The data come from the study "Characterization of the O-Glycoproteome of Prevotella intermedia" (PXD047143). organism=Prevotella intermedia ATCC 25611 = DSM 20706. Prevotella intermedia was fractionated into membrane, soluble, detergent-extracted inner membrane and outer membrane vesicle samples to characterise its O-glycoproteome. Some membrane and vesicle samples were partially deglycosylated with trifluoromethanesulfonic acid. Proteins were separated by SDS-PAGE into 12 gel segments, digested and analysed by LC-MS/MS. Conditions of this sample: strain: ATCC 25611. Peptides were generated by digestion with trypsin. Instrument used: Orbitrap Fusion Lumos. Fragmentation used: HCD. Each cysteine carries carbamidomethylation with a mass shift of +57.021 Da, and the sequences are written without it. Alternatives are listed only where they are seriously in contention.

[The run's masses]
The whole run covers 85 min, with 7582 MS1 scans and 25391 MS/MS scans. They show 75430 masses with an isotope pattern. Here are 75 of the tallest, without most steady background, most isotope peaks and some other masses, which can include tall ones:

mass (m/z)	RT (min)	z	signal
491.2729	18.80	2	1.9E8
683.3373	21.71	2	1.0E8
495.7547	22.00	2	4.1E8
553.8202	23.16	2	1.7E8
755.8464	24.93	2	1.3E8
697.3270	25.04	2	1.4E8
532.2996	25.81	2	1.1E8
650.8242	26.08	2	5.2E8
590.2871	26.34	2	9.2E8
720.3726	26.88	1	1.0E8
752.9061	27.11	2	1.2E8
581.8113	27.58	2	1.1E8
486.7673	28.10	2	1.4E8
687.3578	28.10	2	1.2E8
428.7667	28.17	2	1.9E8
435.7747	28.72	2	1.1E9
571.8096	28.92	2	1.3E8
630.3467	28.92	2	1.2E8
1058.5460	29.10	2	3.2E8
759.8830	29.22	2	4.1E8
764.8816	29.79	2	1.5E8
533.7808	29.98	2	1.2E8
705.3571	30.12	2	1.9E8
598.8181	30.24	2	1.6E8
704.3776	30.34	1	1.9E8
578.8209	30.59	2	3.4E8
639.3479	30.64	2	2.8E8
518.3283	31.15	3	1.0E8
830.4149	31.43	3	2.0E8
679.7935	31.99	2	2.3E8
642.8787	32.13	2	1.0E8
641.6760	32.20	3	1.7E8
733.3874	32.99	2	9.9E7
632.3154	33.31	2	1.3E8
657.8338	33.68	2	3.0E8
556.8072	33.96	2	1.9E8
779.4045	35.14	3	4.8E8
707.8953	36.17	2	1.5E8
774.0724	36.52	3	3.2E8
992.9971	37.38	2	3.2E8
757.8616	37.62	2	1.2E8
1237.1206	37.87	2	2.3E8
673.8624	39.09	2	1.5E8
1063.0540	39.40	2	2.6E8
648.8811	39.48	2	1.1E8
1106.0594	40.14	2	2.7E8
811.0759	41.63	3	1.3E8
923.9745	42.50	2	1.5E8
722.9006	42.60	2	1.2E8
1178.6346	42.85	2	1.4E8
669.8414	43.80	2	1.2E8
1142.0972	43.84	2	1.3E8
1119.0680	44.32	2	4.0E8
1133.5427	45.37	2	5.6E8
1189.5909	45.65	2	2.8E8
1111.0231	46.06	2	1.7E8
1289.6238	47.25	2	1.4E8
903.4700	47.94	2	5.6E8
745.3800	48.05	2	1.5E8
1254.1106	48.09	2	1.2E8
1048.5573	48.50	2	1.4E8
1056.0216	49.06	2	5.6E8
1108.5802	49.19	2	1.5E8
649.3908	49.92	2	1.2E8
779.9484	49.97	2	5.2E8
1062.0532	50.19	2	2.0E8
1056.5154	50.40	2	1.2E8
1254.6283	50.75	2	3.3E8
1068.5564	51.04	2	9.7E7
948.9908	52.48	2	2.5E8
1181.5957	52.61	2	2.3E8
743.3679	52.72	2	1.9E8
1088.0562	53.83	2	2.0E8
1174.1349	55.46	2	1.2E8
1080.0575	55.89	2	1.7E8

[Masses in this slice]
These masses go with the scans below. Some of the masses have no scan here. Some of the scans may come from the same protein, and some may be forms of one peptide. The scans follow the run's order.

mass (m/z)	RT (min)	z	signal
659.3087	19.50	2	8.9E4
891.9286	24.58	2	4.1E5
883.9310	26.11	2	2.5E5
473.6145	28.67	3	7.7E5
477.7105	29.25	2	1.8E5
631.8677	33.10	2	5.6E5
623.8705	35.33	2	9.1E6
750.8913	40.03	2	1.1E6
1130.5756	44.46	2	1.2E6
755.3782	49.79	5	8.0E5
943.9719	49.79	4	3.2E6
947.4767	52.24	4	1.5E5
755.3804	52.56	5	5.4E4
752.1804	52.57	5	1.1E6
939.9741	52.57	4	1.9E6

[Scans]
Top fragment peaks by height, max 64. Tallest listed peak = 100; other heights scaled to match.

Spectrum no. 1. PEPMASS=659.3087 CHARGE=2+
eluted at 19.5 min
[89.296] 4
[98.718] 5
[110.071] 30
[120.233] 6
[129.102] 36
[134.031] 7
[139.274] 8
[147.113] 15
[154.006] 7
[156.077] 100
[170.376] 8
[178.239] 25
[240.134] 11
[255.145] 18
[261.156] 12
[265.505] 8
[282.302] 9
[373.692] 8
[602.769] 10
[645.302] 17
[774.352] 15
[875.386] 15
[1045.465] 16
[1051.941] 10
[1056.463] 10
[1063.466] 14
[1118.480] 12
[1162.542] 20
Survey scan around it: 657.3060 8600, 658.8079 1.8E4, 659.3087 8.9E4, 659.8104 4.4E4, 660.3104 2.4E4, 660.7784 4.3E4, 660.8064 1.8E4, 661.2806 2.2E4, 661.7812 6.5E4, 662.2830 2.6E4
Matches:
#1 KANETETGMTVH: confident
Source protein: Phosphoribosylglycinamide formyltransferase (purN, A0A246EX91)
Matched peaks:
mz,ion
156.077,y_1
255.145,y_2
645.302,y_6
875.386,y_8
1118.480,y_10
774.352,b_7
1063.466,b_10
1162.542,b_11
1045.465,b_10-H2O
110.071,imm H

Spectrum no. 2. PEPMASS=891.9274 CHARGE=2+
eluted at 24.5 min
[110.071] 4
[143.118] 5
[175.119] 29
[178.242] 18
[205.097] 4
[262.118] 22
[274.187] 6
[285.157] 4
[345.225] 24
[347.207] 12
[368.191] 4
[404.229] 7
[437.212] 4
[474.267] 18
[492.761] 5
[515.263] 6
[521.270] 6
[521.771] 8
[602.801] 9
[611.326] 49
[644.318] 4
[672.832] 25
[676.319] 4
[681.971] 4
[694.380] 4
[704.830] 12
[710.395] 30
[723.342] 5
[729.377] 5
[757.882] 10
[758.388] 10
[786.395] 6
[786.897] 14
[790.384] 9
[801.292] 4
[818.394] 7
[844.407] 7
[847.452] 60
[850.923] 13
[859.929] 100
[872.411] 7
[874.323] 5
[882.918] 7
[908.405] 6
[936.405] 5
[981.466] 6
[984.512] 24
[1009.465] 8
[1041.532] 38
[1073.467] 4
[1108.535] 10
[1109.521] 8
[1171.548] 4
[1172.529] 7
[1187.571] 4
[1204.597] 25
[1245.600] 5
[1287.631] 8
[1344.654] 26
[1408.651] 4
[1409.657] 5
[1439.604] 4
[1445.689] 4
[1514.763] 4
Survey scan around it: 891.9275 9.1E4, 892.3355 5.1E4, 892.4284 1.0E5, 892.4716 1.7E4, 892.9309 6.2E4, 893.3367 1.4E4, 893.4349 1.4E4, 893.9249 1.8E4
Matches:
#1 FGGIGM[Oxidation]YGHHVHEAVR: confident
Source protein: Phosphoribosylglycinamide formyltransferase (purN, A0A246EX91)
Matched peaks:
mz,ion
175.119,y_1
274.187,y_2
345.225,y_3
474.267,y_4
611.326,y_5
710.395,y_6
847.452,y_7
984.512,y_8
492.761,y_8(2+)
1041.532,y_9
521.270,y_9(2+)
1204.597,y_10
602.801,y_10(2+)
676.319,y_11(2+)
1408.651,y_12
704.830,y_12(2+)
818.394,y_15(2+)
205.097,b_2
262.118,b_3
936.405,b_9
1073.467,b_10
1172.529,b_11
1187.571,y_10-NH3
1287.631,y_11-CH4SO
644.318,y_11-CH4SO(2+)
1344.654,y_12-CH4SO
672.832,y_12-CH4SO(2+)
1514.763,y_14-CH4SO
786.395,y_15-CH4SO(2+)
515.263,b_6-CH4SO
1009.465,b_10-CH4SO
1108.535,b_11-CH4SO
908.405,a_9
859.929,p-CH4SO(2+)
882.918,p-H2O(2+)
285.157,int(GGIG)
437.212,int(VHEA)
110.071,imm H
521.771,y_9(2+) 13C
1409.657,y_12 13C

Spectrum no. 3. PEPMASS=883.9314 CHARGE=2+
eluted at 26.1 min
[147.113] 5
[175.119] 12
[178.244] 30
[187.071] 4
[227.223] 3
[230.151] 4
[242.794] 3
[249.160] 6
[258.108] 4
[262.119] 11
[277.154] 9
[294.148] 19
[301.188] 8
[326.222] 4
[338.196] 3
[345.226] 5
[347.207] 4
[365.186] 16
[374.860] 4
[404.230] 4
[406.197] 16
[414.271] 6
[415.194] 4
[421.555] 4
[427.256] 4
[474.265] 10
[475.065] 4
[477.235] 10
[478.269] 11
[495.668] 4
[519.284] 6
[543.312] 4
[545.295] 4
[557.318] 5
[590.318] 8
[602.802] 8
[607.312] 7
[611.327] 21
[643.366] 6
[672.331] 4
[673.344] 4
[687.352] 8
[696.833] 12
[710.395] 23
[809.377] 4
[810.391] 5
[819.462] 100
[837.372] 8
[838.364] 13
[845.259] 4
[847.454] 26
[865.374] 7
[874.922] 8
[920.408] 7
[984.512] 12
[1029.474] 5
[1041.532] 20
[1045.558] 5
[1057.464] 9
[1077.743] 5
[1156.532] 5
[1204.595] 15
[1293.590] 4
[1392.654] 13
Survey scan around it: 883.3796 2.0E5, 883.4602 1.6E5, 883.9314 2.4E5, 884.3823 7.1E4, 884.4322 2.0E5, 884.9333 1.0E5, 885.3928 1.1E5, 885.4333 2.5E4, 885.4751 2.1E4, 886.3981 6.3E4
Relative to scan 2, this peptide measures about 15.99 Da lighter. Recurring here: that scan's y_4, y_5, y_6, y_7, y_8, y_9, y_10 and y_10(2+). Shifted by that mass, divided by the ion's charge: scan 2's b_9 to 920.408, b_10 to 1057.464, b_11 to 1156.532, y_12 to 1392.654, y_12(2+) to 696.833.
Matches:
#1 FGGIGMYGHHVHEAVR: confident
Source protein: Phosphoribosylglycinamide formyltransferase (purN, A0A246EX91)
Matched peaks:
mz,ion
175.119,y_1
345.226,y_3
474.265,y_4
611.327,y_5
710.395,y_6
847.454,y_7
984.512,y_8
1041.532,y_9
1204.595,y_10
602.802,y_10(2+)
1392.654,y_12
696.833,y_12(2+)
810.391,y_15(2+)
262.119,b_3
920.408,b_9
1057.464,b_10
1156.532,b_11
1293.590,b_12
1029.474,a_10
874.922,p-H2O(2+)

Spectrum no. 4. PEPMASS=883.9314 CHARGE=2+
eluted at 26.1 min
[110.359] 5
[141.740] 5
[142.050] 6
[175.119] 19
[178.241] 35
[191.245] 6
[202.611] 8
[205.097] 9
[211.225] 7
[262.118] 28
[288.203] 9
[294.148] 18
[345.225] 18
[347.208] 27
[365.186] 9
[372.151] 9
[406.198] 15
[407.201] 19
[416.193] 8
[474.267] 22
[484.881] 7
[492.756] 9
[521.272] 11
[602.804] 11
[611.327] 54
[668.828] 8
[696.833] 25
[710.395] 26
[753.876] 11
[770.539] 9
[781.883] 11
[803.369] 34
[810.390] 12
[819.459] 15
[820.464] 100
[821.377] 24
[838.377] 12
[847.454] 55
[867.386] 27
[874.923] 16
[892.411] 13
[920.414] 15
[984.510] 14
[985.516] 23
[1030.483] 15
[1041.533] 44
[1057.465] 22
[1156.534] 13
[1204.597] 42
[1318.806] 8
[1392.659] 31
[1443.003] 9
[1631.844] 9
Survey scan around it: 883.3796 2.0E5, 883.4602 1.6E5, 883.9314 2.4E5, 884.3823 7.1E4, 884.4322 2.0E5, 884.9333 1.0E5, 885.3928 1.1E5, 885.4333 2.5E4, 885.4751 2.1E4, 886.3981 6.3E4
The same precursor as scan 3 and at about the same time. The peaks in common include scan 3's y_7, y_8, y_9, y_10, y_10(2+), y_12, y_12(2+) and y_15(2+).
Matches:
#1 FGGIGMYGHHVHEAVR: confident
Source protein: Phosphoribosylglycinamide formyltransferase (purN, A0A246EX91)
Matched peaks:
mz,ion
175.119,y_1
345.225,y_3
474.267,y_4
611.327,y_5
710.395,y_6
847.454,y_7
984.510,y_8
492.756,y_8(2+)
1041.533,y_9
521.272,y_9(2+)
1204.597,y_10
602.804,y_10(2+)
1392.659,y_12
696.833,y_12(2+)
781.883,y_14(2+)
810.390,y_15(2+)
205.097,b_2
262.118,b_3
920.414,b_9
1057.465,b_10
1156.534,b_11
892.411,a_9
874.923,p-H2O(2+)

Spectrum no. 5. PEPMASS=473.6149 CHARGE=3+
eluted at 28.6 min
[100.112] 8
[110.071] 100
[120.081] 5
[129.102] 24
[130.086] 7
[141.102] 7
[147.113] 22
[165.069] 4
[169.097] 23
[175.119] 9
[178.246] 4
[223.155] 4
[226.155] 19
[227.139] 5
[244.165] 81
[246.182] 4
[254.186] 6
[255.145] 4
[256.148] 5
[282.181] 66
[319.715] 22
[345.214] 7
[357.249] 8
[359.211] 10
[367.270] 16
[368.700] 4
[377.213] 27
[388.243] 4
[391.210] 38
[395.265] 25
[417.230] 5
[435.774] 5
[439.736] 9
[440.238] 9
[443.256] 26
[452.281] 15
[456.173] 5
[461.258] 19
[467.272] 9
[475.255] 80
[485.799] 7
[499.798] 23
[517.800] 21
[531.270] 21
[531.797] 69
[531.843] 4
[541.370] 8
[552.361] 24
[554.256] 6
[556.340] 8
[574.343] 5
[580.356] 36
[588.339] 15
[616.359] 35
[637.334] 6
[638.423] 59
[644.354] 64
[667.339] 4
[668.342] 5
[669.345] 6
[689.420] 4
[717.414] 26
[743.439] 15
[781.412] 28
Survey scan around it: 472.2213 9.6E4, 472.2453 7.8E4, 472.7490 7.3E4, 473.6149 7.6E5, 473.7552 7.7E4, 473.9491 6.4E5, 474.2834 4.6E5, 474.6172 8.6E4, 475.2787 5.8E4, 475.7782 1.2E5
Matches:
#1 RM[Oxidation]INLHPALLPK: confident
Source protein: Phosphoribosylglycinamide formyltransferase (purN, A0A246EX91)
Matched peaks:
mz,ion
147.113,y_1
244.165,y_2
357.249,y_3
541.370,y_5
638.423,y_6
319.715,y_6(2+)
388.243,y_7(2+)
417.230,b_3
531.270,b_4
644.354,b_5
781.412,b_6
391.210,b_6(2+)
439.736,b_7(2+)
475.255,b_8(2+)
531.797,b_9(2+)
588.339,b_10(2+)
129.102,y_1-H2O
130.086,y_1-NH3
226.155,y_2-H2O
227.139,y_2-NH3
467.272,b_4-CH4SO
580.356,b_5-CH4SO
717.414,b_6-CH4SO
616.359,a_5
452.281,p-CH4SO(3+)
141.102,int(PA-CO)
169.097,int(PA)
282.181,int(PAL)
395.265,int(PALL)
110.071,imm H
440.238,b_7(2+) 13C

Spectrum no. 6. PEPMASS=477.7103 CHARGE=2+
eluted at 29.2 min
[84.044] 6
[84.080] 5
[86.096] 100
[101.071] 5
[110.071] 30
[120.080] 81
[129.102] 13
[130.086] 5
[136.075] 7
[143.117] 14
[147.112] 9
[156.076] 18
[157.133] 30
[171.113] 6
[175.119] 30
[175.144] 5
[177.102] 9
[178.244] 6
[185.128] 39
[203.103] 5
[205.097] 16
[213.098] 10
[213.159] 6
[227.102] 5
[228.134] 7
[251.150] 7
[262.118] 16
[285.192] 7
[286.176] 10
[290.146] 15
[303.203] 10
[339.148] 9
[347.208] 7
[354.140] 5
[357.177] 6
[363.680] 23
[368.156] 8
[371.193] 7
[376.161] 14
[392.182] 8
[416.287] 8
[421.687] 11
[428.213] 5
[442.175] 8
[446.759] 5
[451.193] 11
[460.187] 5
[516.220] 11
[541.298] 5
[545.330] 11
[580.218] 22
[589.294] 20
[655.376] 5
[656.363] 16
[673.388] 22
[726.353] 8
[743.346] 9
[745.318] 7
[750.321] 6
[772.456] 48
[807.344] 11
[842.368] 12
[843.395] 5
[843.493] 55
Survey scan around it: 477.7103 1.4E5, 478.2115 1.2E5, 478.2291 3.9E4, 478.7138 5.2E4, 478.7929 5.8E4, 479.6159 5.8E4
Relative to scan 2, this peptide measures about 828.43 Da lighter. Recurring here: that scan's b_2 and b_3. Shifted by that mass: scan 2's y_8 to 156.076 (y_1 here), y_9 to 213.098 (y_2 here), y_10 to 376.161 (y_3 here), y_12 to 580.218 (y_5 here).
Matches:
#1 FGGIGM[Oxidation]YGH: fairly confident
Source protein: Phosphoribosylglycinamide formyltransferase (purN, A0A246EX91)
Matched peaks:
mz,ion
156.076,y_1
213.098,y_2
376.161,y_3
580.218,y_5
750.321,y_7
807.344,y_8
205.097,b_2
262.118,b_3
516.220,y_5-CH4SO
743.346,y_8-CH4SO
177.102,a_2
228.134,int(GGI)
86.096,imm L/I
110.071,imm H
120.080,imm F
136.075,imm Y

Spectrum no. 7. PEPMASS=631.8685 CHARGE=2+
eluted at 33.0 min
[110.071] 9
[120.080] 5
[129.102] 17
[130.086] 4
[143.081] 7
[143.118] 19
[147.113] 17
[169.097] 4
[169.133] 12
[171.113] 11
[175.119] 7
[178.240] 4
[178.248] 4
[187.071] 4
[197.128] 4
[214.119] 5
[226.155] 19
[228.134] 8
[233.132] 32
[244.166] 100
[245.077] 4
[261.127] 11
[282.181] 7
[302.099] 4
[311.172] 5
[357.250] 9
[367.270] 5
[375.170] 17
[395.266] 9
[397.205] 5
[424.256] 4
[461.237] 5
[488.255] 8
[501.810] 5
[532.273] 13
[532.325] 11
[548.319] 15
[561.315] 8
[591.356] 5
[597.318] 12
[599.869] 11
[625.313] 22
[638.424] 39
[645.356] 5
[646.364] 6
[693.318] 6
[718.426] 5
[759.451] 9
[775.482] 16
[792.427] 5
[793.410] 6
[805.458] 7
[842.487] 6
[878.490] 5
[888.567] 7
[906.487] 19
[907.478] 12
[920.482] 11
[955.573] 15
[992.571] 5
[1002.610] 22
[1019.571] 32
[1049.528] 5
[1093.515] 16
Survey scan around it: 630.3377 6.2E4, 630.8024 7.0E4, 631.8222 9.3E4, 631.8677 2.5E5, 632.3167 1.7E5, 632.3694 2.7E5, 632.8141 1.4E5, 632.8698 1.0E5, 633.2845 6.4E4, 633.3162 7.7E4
Relative to scan 5, the neutral mass is about 156.10 Da lighter. Shared peaks include that scan's y_1, y_2, y_3 and y_6. Shifted by that mass, divided by the ion's charge: that scan's b_3 to 261.127 (b_2 here), b_4 to 375.170 (b_3 here), b_5 to 488.255 (b_4 here), b_6 to 625.313 (b_5 here), b_8(2+) to 397.205 (b_7(2+) here).
Matches:
#1 M[Oxidation]INLHPALLPK: confident
Source protein: Phosphoribosylglycinamide formyltransferase (purN, A0A246EX91)
Matched peaks:
mz,ion
147.113,y_1
244.166,y_2
357.250,y_3
638.424,y_6
775.482,y_7
888.567,y_8
1002.610,y_9
501.810,y_9(2+)
261.127,b_2
375.170,b_3
488.255,b_4
625.313,b_5
793.410,b_7
397.205,b_7(2+)
906.487,b_8
1019.571,b_9
129.102,y_1-H2O
130.086,y_1-NH3
226.155,y_2-H2O
197.128,b_2-CH4SO
311.172,b_3-CH4SO
424.256,b_4-CH4SO
561.315,b_5-CH4SO
842.487,b_8-CH4SO
955.573,b_9-CH4SO
233.132,a_2
597.318,a_5
878.490,a_8
599.869,p-CH4SO(2+)
169.097,int(PA)
282.181,int(PAL)
395.266,int(PALL)
110.071,imm H
Probable co-eluting peptide: AVGEDFLAENAK (2+), giving b_2 171.113, b_3 228.134, y_4 461.237, y_5 532.273, y_6 645.356, y_7 792.427, y_10 1093.515

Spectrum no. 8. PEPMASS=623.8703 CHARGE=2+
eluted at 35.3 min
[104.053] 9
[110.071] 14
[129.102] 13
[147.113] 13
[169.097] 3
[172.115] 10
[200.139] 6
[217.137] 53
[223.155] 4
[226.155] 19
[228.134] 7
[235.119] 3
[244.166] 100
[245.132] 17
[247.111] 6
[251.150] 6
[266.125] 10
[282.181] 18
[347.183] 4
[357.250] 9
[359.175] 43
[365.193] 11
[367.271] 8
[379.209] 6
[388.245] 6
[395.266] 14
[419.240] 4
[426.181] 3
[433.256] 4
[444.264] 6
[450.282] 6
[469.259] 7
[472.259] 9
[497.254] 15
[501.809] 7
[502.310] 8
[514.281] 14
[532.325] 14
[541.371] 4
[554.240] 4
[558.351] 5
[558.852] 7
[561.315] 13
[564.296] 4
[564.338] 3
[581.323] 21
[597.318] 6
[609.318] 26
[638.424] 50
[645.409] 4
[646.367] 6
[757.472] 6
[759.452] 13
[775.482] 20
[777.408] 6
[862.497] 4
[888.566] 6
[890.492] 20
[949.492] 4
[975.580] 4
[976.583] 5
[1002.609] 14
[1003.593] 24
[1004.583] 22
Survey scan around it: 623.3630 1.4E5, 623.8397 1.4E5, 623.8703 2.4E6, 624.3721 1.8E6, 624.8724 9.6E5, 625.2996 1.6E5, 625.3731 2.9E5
Compared with scan 7, the neutral mass is about 16.00 Da lighter. The peaks in common include scan 7's y_1, y_2, y_3, y_6, y_7, y_8, y_9 and y_9(2+). Moved by the same mass: scan 7's b_2 to 245.132, b_3 to 359.175, b_4 to 472.259, b_5 to 609.318, b_7 to 777.408.
Matches:
#1 MINLHPALLPK: confident
Source protein: Phosphoribosylglycinamide formyltransferase (purN, A0A246EX91)
Matched peaks:
mz,ion
147.113,y_1
244.166,y_2
357.250,y_3
541.371,y_5
638.424,y_6
775.482,y_7
388.245,y_7(2+)
888.566,y_8
1002.609,y_9
501.809,y_9(2+)
558.351,y_10(2+)
245.132,b_2
359.175,b_3
472.259,b_4
609.318,b_5
777.408,b_7
890.492,b_8
129.102,y_1-H2O
226.155,y_2-H2O
217.137,a_2
444.264,a_4
581.323,a_5
862.497,a_8
169.097,int(PA)
200.139,int(IN-CO)
223.155,int(LH-CO)
228.134,int(IN)
235.119,int(HP)
251.150,int(LH)
282.181,int(PAL)
365.193,int(NLH)
395.266,int(PALL)
419.240,int(LHPA)
104.053,imm M
110.071,imm H
502.310,y_9(2+) 13C

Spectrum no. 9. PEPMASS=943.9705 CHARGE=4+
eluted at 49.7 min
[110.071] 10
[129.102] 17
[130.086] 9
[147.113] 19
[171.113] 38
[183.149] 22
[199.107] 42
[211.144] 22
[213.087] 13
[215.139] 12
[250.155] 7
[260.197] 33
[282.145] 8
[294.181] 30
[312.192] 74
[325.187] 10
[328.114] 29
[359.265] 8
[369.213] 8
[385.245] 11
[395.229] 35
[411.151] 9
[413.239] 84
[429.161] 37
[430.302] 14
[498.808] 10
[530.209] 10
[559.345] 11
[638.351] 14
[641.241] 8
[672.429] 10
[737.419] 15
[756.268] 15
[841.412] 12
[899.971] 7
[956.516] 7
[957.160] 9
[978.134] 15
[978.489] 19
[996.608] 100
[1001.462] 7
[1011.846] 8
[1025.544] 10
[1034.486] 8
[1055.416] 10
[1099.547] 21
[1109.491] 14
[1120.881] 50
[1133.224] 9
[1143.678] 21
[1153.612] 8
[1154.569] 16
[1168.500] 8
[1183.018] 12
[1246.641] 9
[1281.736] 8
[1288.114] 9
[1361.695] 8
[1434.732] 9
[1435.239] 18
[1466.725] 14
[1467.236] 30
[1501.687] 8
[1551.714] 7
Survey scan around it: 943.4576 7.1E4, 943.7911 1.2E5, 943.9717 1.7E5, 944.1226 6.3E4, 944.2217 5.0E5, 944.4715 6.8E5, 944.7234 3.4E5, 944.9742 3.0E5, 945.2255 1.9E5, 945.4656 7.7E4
Matches:
#1 TPITPDDTPDDIADKEHILEM[Oxidation]EHFPQVIEAVLK: confident
Source protein: Phosphoribosylglycinamide formyltransferase (purN, A0A246EX91)
Matched peaks:
mz,ion
147.113,y_1
260.197,y_2
359.265,y_3
430.302,y_4
559.345,y_5
672.429,y_6
996.608,y_9
498.808,y_9(2+)
1143.678,y_10
899.971,y_15(2+)
956.516,y_16(2+)
1153.612,y_19(2+)
1246.641,y_21(2+)
1011.846,y_26(3+)
1120.881,y_29(3+)
1154.569,y_30(3+)
199.107,b_2
312.192,b_3
413.239,b_4
1168.500,b_11
1501.687,b_26(2+)
1001.462,b_26(3+)
1034.486,b_27(3+)
129.102,y_1-H2O
130.086,y_1-NH3
294.181,b_3-H2O
395.229,b_4-H2O
171.113,a_2
385.245,a_4
183.149,int(PI-CO)
211.144,int(PI)
213.087,int(PD)
215.139,int(IT)
325.187,int(PQV)
328.114,int(PDD)
429.161,int(TPDD)
638.351,int(PQVIEA)
641.241,int(PDDTPD)
110.071,imm H

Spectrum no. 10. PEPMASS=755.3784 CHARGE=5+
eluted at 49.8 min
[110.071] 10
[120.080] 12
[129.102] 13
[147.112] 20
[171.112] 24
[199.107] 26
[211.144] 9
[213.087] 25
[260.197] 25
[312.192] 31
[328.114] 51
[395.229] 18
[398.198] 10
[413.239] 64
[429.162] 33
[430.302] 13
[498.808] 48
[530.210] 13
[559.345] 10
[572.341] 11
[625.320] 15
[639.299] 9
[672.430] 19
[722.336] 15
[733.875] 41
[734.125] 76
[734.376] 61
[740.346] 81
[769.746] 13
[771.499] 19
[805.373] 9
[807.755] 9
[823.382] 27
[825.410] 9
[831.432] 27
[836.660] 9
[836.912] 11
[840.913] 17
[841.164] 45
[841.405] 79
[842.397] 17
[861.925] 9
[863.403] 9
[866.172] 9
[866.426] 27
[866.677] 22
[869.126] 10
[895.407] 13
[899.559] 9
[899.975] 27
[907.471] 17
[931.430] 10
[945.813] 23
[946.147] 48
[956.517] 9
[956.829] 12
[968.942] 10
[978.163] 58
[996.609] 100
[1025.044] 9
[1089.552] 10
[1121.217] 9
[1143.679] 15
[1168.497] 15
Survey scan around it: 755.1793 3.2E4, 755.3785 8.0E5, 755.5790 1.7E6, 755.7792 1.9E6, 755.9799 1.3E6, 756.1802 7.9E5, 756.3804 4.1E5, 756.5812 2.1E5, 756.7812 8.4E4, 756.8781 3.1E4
Same neutral mass as scan 9, in a different charge state and at about the same time. The peaks in common include that scan's y_4, y_5, y_6, y_9, y_9(2+), y_10, y_15(2+) and y_16(2+).
Matches:
#1 TPITPDDTPDDIADKEHILEM[Oxidation]EHFPQVIEAVLK: confident
Source protein: Phosphoribosylglycinamide formyltransferase (purN, A0A246EX91)
Matched peaks:
mz,ion
147.112,y_1
260.197,y_2
430.302,y_4
559.345,y_5
672.430,y_6
771.499,y_7
899.559,y_8
996.609,y_9
498.808,y_9(2+)
1143.679,y_10
572.341,y_10(2+)
899.975,y_15(2+)
956.517,y_16(2+)
1025.044,y_17(2+)
807.755,y_20(3+)
831.432,y_21(3+)
869.126,y_22(3+)
907.471,y_23(3+)
945.813,y_24(3+)
978.163,y_25(3+)
199.107,b_2
312.192,b_3
413.239,b_4
625.320,b_6
740.346,b_7
1168.497,b_11
931.430,b_17(2+)
129.102,y_1-H2O
395.229,b_4-H2O
722.336,b_7-H2O
823.382,b_8-H2O
171.112,a_2
211.144,int(PI)
213.087,int(PD)
328.114,int(PDD)
429.162,int(TPDD)
639.299,int(PITPDD)
110.071,imm H
120.080,imm F
946.147,y_24(3+) 13C

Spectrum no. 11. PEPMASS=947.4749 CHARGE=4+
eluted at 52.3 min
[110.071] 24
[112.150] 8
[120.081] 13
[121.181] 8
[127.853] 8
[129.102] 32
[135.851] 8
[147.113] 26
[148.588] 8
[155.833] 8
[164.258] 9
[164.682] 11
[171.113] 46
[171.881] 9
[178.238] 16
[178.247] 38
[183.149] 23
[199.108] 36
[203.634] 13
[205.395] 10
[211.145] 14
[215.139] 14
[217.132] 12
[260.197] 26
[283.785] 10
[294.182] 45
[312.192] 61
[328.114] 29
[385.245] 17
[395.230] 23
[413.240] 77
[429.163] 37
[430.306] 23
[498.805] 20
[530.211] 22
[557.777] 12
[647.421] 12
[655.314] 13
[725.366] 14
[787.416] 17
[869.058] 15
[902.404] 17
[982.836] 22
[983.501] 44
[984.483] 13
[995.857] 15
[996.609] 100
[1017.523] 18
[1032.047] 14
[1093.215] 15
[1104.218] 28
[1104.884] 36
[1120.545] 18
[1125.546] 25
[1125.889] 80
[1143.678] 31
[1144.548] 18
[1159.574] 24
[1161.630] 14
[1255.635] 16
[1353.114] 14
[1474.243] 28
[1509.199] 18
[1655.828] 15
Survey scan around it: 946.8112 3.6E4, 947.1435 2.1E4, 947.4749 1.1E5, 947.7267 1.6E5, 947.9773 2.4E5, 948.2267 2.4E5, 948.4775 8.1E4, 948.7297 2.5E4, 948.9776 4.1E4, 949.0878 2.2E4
Matches:
#1 TPITPDDTPDDIADKEHILE[Methyl]M[Oxidation]EHFPQVIEAVLK: doubtful
#2 TPITPDDTPDDIADKEHILEM[Oxidation]E[Methyl]HFPQVIEAVLK: doubtful
Source protein: Phosphoribosylglycinamide formyltransferase (purN, A0A246EX91), if the peptide is right
Matched peaks, assuming the first:
mz,ion
147.113,y_1
260.197,y_2
430.306,y_4
996.609,y_9
498.805,y_9(2+)
1143.678,y_10
1032.047,y_17(2+)
982.836,y_25(3+)
1125.546,y_29(3+)
199.108,b_2
312.192,b_3
413.240,b_4
129.102,y_1-H2O
294.182,b_3-H2O
395.230,b_4-H2O
171.113,a_2
385.245,a_4
183.149,int(PI-CO)
211.145,int(PI)
215.139,int(IT)
328.114,int(PDD)
429.163,int(TPDD)
110.071,imm H
120.081,imm F
1125.889,y_29(3+) 13C

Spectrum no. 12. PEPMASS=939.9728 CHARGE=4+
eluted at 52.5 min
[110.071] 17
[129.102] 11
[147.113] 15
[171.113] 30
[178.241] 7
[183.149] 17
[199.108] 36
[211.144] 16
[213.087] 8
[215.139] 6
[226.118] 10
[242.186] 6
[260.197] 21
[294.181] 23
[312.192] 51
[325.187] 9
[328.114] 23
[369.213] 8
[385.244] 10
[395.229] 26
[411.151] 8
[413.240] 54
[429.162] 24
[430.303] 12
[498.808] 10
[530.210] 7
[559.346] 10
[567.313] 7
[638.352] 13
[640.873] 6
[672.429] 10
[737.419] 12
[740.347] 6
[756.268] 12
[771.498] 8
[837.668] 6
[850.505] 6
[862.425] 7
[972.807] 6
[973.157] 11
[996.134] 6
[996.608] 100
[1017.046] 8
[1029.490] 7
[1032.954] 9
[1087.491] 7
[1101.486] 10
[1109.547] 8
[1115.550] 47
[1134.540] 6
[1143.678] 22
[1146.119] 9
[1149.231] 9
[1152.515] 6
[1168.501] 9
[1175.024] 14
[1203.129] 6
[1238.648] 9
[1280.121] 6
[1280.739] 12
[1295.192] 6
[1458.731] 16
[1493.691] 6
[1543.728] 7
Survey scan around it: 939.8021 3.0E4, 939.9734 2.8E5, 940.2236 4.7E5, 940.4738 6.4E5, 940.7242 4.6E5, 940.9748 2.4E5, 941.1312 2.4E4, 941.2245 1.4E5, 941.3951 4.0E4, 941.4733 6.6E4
Relative to scan 9, this peptide measures about 15.99 Da lighter. Recurring here: that scan's y_1, y_2, y_4, y_5, y_6, y_9, y_9(2+) and y_10. Shifted by that mass, divided by the ion's charge: that scan's b_26(2+) to 1493.691, b_26(3+) to 996.134, y_21(2+) to 1238.648, y_29(3+) to 1115.550, y_30(3+) to 1149.231.
Matches:
#1 TPITPDDTPDDIADKEHILEMEHFPQVIEAVLK: confident
Source protein: Phosphoribosylglycinamide formyltransferase (purN, A0A246EX91)
Matched peaks:
mz,ion
147.113,y_1
260.197,y_2
430.303,y_4
559.346,y_5
672.429,y_6
771.498,y_7
996.608,y_9
498.808,y_9(2+)
1143.678,y_10
1280.739,y_11
640.873,y_11(2+)
1017.046,y_17(2+)
1203.129,y_20(2+)
1238.648,y_21(2+)
1295.192,y_22(2+)
1115.550,y_29(3+)
1149.231,y_30(3+)
199.108,b_2
312.192,b_3
413.240,b_4
740.347,b_7
1168.501,b_11
1493.691,b_26(2+)
996.134,b_26(3+)
129.102,y_1-H2O
242.186,y_2-H2O
294.181,b_3-H2O
395.229,b_4-H2O
171.113,a_2
385.244,a_4
183.149,int(PI-CO)
211.144,int(PI)
213.087,int(PD)
215.139,int(IT)
226.118,int(PQ)
325.187,int(PQV)
328.114,int(PDD)
429.162,int(TPDD)
567.313,int(PQVIE)
638.352,int(PQVIEA)
110.071,imm H

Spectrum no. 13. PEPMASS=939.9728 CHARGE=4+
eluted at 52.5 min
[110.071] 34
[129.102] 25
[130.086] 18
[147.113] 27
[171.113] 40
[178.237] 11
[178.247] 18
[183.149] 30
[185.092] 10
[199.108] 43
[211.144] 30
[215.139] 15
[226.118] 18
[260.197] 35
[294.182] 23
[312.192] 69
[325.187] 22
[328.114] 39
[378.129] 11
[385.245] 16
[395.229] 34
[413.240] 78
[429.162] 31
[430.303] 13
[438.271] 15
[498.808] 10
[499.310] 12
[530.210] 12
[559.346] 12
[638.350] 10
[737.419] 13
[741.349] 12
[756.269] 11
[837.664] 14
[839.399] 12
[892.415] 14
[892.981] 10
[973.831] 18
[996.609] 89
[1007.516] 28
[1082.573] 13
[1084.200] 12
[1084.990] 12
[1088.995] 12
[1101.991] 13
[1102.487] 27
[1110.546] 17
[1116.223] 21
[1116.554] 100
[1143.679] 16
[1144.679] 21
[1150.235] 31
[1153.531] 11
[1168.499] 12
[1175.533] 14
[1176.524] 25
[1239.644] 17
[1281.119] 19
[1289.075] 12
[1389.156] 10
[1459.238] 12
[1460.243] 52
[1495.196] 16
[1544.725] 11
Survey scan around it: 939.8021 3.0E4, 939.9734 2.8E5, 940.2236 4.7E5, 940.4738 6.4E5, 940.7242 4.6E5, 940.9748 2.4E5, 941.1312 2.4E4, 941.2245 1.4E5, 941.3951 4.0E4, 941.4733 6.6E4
The same precursor as scan 12 and at about the same time. Shared peaks include that scan's b_11, y_1, y_2, y_4, y_5, y_9, y_9(2+) and y_10.
Matches:
#1 TPITPDDTPDDIADKEHILEMEHFPQVIEAVLK: fairly confident
Source protein: Phosphoribosylglycinamide formyltransferase (purN, A0A246EX91)
Matched peaks:
mz,ion
147.113,y_1
260.197,y_2
430.303,y_4
559.346,y_5
996.609,y_9
498.808,y_9(2+)
1143.679,y_10
199.108,b_2
312.192,b_3
413.240,b_4
1168.499,b_11
129.102,y_1-H2O
130.086,y_1-NH3
294.182,b_3-H2O
395.229,b_4-H2O
171.113,a_2
385.245,a_4
325.187,int(PQV)
328.114,int(PDD)
429.162,int(TPDD)
438.271,int(PQVI)
638.350,int(PQVIEA)
110.071,imm H
499.310,y_9(2+) 13C
1144.679,y_10 13C

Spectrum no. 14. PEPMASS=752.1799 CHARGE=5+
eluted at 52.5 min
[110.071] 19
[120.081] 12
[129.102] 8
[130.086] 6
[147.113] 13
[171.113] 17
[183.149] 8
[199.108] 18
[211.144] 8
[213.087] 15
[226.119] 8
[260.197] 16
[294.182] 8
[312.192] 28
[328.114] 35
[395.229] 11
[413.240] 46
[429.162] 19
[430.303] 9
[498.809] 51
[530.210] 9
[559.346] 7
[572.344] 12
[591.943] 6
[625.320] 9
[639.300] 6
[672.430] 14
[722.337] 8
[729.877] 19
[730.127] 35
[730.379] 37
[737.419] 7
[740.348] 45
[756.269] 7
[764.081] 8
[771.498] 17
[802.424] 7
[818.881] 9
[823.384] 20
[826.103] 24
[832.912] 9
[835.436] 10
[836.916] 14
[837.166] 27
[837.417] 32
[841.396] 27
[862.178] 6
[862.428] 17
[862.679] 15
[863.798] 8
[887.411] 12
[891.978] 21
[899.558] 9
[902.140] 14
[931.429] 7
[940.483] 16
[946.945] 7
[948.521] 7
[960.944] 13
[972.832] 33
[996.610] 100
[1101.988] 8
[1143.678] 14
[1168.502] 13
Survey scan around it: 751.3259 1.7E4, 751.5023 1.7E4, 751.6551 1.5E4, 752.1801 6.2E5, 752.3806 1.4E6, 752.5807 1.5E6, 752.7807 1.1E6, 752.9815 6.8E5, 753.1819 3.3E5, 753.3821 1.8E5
The same neutral mass as scan 12, at another charge and at about the same time. Recurring here: that scan's y_2, y_4, y_5, y_6, y_7, y_9, y_9(2+) and y_10.
Matches:
#1 TPITPDDTPDDIADKEHILEMEHFPQVIEAVLK: confident
Source protein: Phosphoribosylglycinamide formyltransferase (purN, A0A246EX91)
Matched peaks:
mz,ion
147.113,y_1
260.197,y_2
430.303,y_4
559.346,y_5
672.430,y_6
771.498,y_7
899.558,y_8
996.610,y_9
498.809,y_9(2+)
1143.678,y_10
572.344,y_10(2+)
835.436,y_14(2+)
891.978,y_15(2+)
948.521,y_16(2+)
764.081,y_19(3+)
802.424,y_20(3+)
826.103,y_21(3+)
863.798,y_22(3+)
902.140,y_23(3+)
940.483,y_24(3+)
972.832,y_25(3+)
199.108,b_2
312.192,b_3
413.240,b_4
625.320,b_6
740.348,b_7
841.396,b_8
1168.502,b_11
931.429,b_17(2+)
129.102,y_1-H2O
130.086,y_1-NH3
294.182,b_3-H2O
395.229,b_4-H2O
722.337,b_7-H2O
823.384,b_8-H2O
171.113,a_2
183.149,int(PI-CO)
211.144,int(PI)
213.087,int(PD)
226.119,int(PQ)
328.114,int(PDD)
429.162,int(TPDD)
639.300,int(PITPDD)
110.071,imm H
120.081,imm F

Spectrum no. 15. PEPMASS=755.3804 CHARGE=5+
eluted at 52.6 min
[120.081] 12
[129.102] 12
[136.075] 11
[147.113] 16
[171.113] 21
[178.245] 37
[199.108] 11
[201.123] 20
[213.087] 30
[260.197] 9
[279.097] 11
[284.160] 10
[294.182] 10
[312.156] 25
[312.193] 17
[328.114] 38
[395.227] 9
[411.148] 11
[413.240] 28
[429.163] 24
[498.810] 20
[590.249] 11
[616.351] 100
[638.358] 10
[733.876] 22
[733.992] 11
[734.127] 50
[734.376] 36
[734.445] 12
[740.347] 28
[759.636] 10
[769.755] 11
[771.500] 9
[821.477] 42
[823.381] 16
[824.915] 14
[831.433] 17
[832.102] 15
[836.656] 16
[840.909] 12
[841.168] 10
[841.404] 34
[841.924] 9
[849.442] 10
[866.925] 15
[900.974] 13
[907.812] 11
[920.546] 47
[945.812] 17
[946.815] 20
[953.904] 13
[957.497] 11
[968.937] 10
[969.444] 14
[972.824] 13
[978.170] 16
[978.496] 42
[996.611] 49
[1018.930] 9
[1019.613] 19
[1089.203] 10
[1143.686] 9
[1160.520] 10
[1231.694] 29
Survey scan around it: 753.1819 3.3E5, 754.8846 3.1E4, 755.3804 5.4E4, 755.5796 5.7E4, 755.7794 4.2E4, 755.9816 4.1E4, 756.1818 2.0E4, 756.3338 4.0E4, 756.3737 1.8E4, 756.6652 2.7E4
The same precursor as scan 10, but 3 min later. Shared peaks include scan 10's y_2, y_7, y_9, y_9(2+), y_10, y_21(3+), y_24(3+) and y_25(3+).
Matches:
#1 TPITPDDTPDDIADKEHILEM[Oxidation]EHFPQVIEAVLK: fairly confident
Source protein: Phosphoribosylglycinamide formyltransferase (purN, A0A246EX91)
Matched peaks:
mz,ion
147.113,y_1
260.197,y_2
771.500,y_7
996.611,y_9
498.810,y_9(2+)
1143.686,y_10
831.433,y_21(3+)
945.812,y_24(3+)
978.170,y_25(3+)
199.108,b_2
312.193,b_3
413.240,b_4
740.347,b_7
841.404,b_8
129.102,y_1-H2O
294.182,b_3-H2O
395.227,b_4-H2O
823.381,b_8-H2O
171.113,a_2
328.114,int(PDD)
429.163,int(TPDD)
120.081,imm F

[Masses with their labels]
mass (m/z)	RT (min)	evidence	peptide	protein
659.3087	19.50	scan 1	KANETETGMTVH	purN
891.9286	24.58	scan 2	FGGIGM[Oxidation]YGHHVHEAVR	purN
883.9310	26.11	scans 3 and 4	FGGIGMYGHHVHEAVR	purN
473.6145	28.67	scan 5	RM[Oxidation]INLHPALLPK	purN
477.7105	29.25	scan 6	FGGIGM[Oxidation]YGH	purN
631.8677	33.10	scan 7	M[Oxidation]INLHPALLPK	purN
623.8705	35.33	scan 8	MINLHPALLPK	purN
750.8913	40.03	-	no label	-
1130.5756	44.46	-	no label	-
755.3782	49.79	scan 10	TPITPDDTPDDIADKEHILEM[Oxidation]EHFPQVIEAVLK	purN
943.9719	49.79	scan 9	TPITPDDTPDDIADKEHILEM[Oxidation]EHFPQVIEAVLK	purN
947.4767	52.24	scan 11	TPITPDDTPDDIADKEHILE[Methyl]M[Oxidation]EHFPQVIEAVLK (only a guess)	purN, if the peptide is right
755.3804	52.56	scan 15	TPITPDDTPDDIADKEHILEM[Oxidation]EHFPQVIEAVLK	purN
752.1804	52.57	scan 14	TPITPDDTPDDIADKEHILEMEHFPQVIEAVLK	purN
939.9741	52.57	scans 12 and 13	TPITPDDTPDDIADKEHILEMEHFPQVIEAVLK	purN

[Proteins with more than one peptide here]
- Scans 1, 2, 3, 4, 5, 6, 7, 8, 9, 10, 12, 13, 14 and 15: 6 peptides of Phosphoribosylglycinamide formyltransferase (purN, A0A246EX91). These scans cover residues 99-138 and 155-187 of its 193 residues. Scan 11 may belong here too.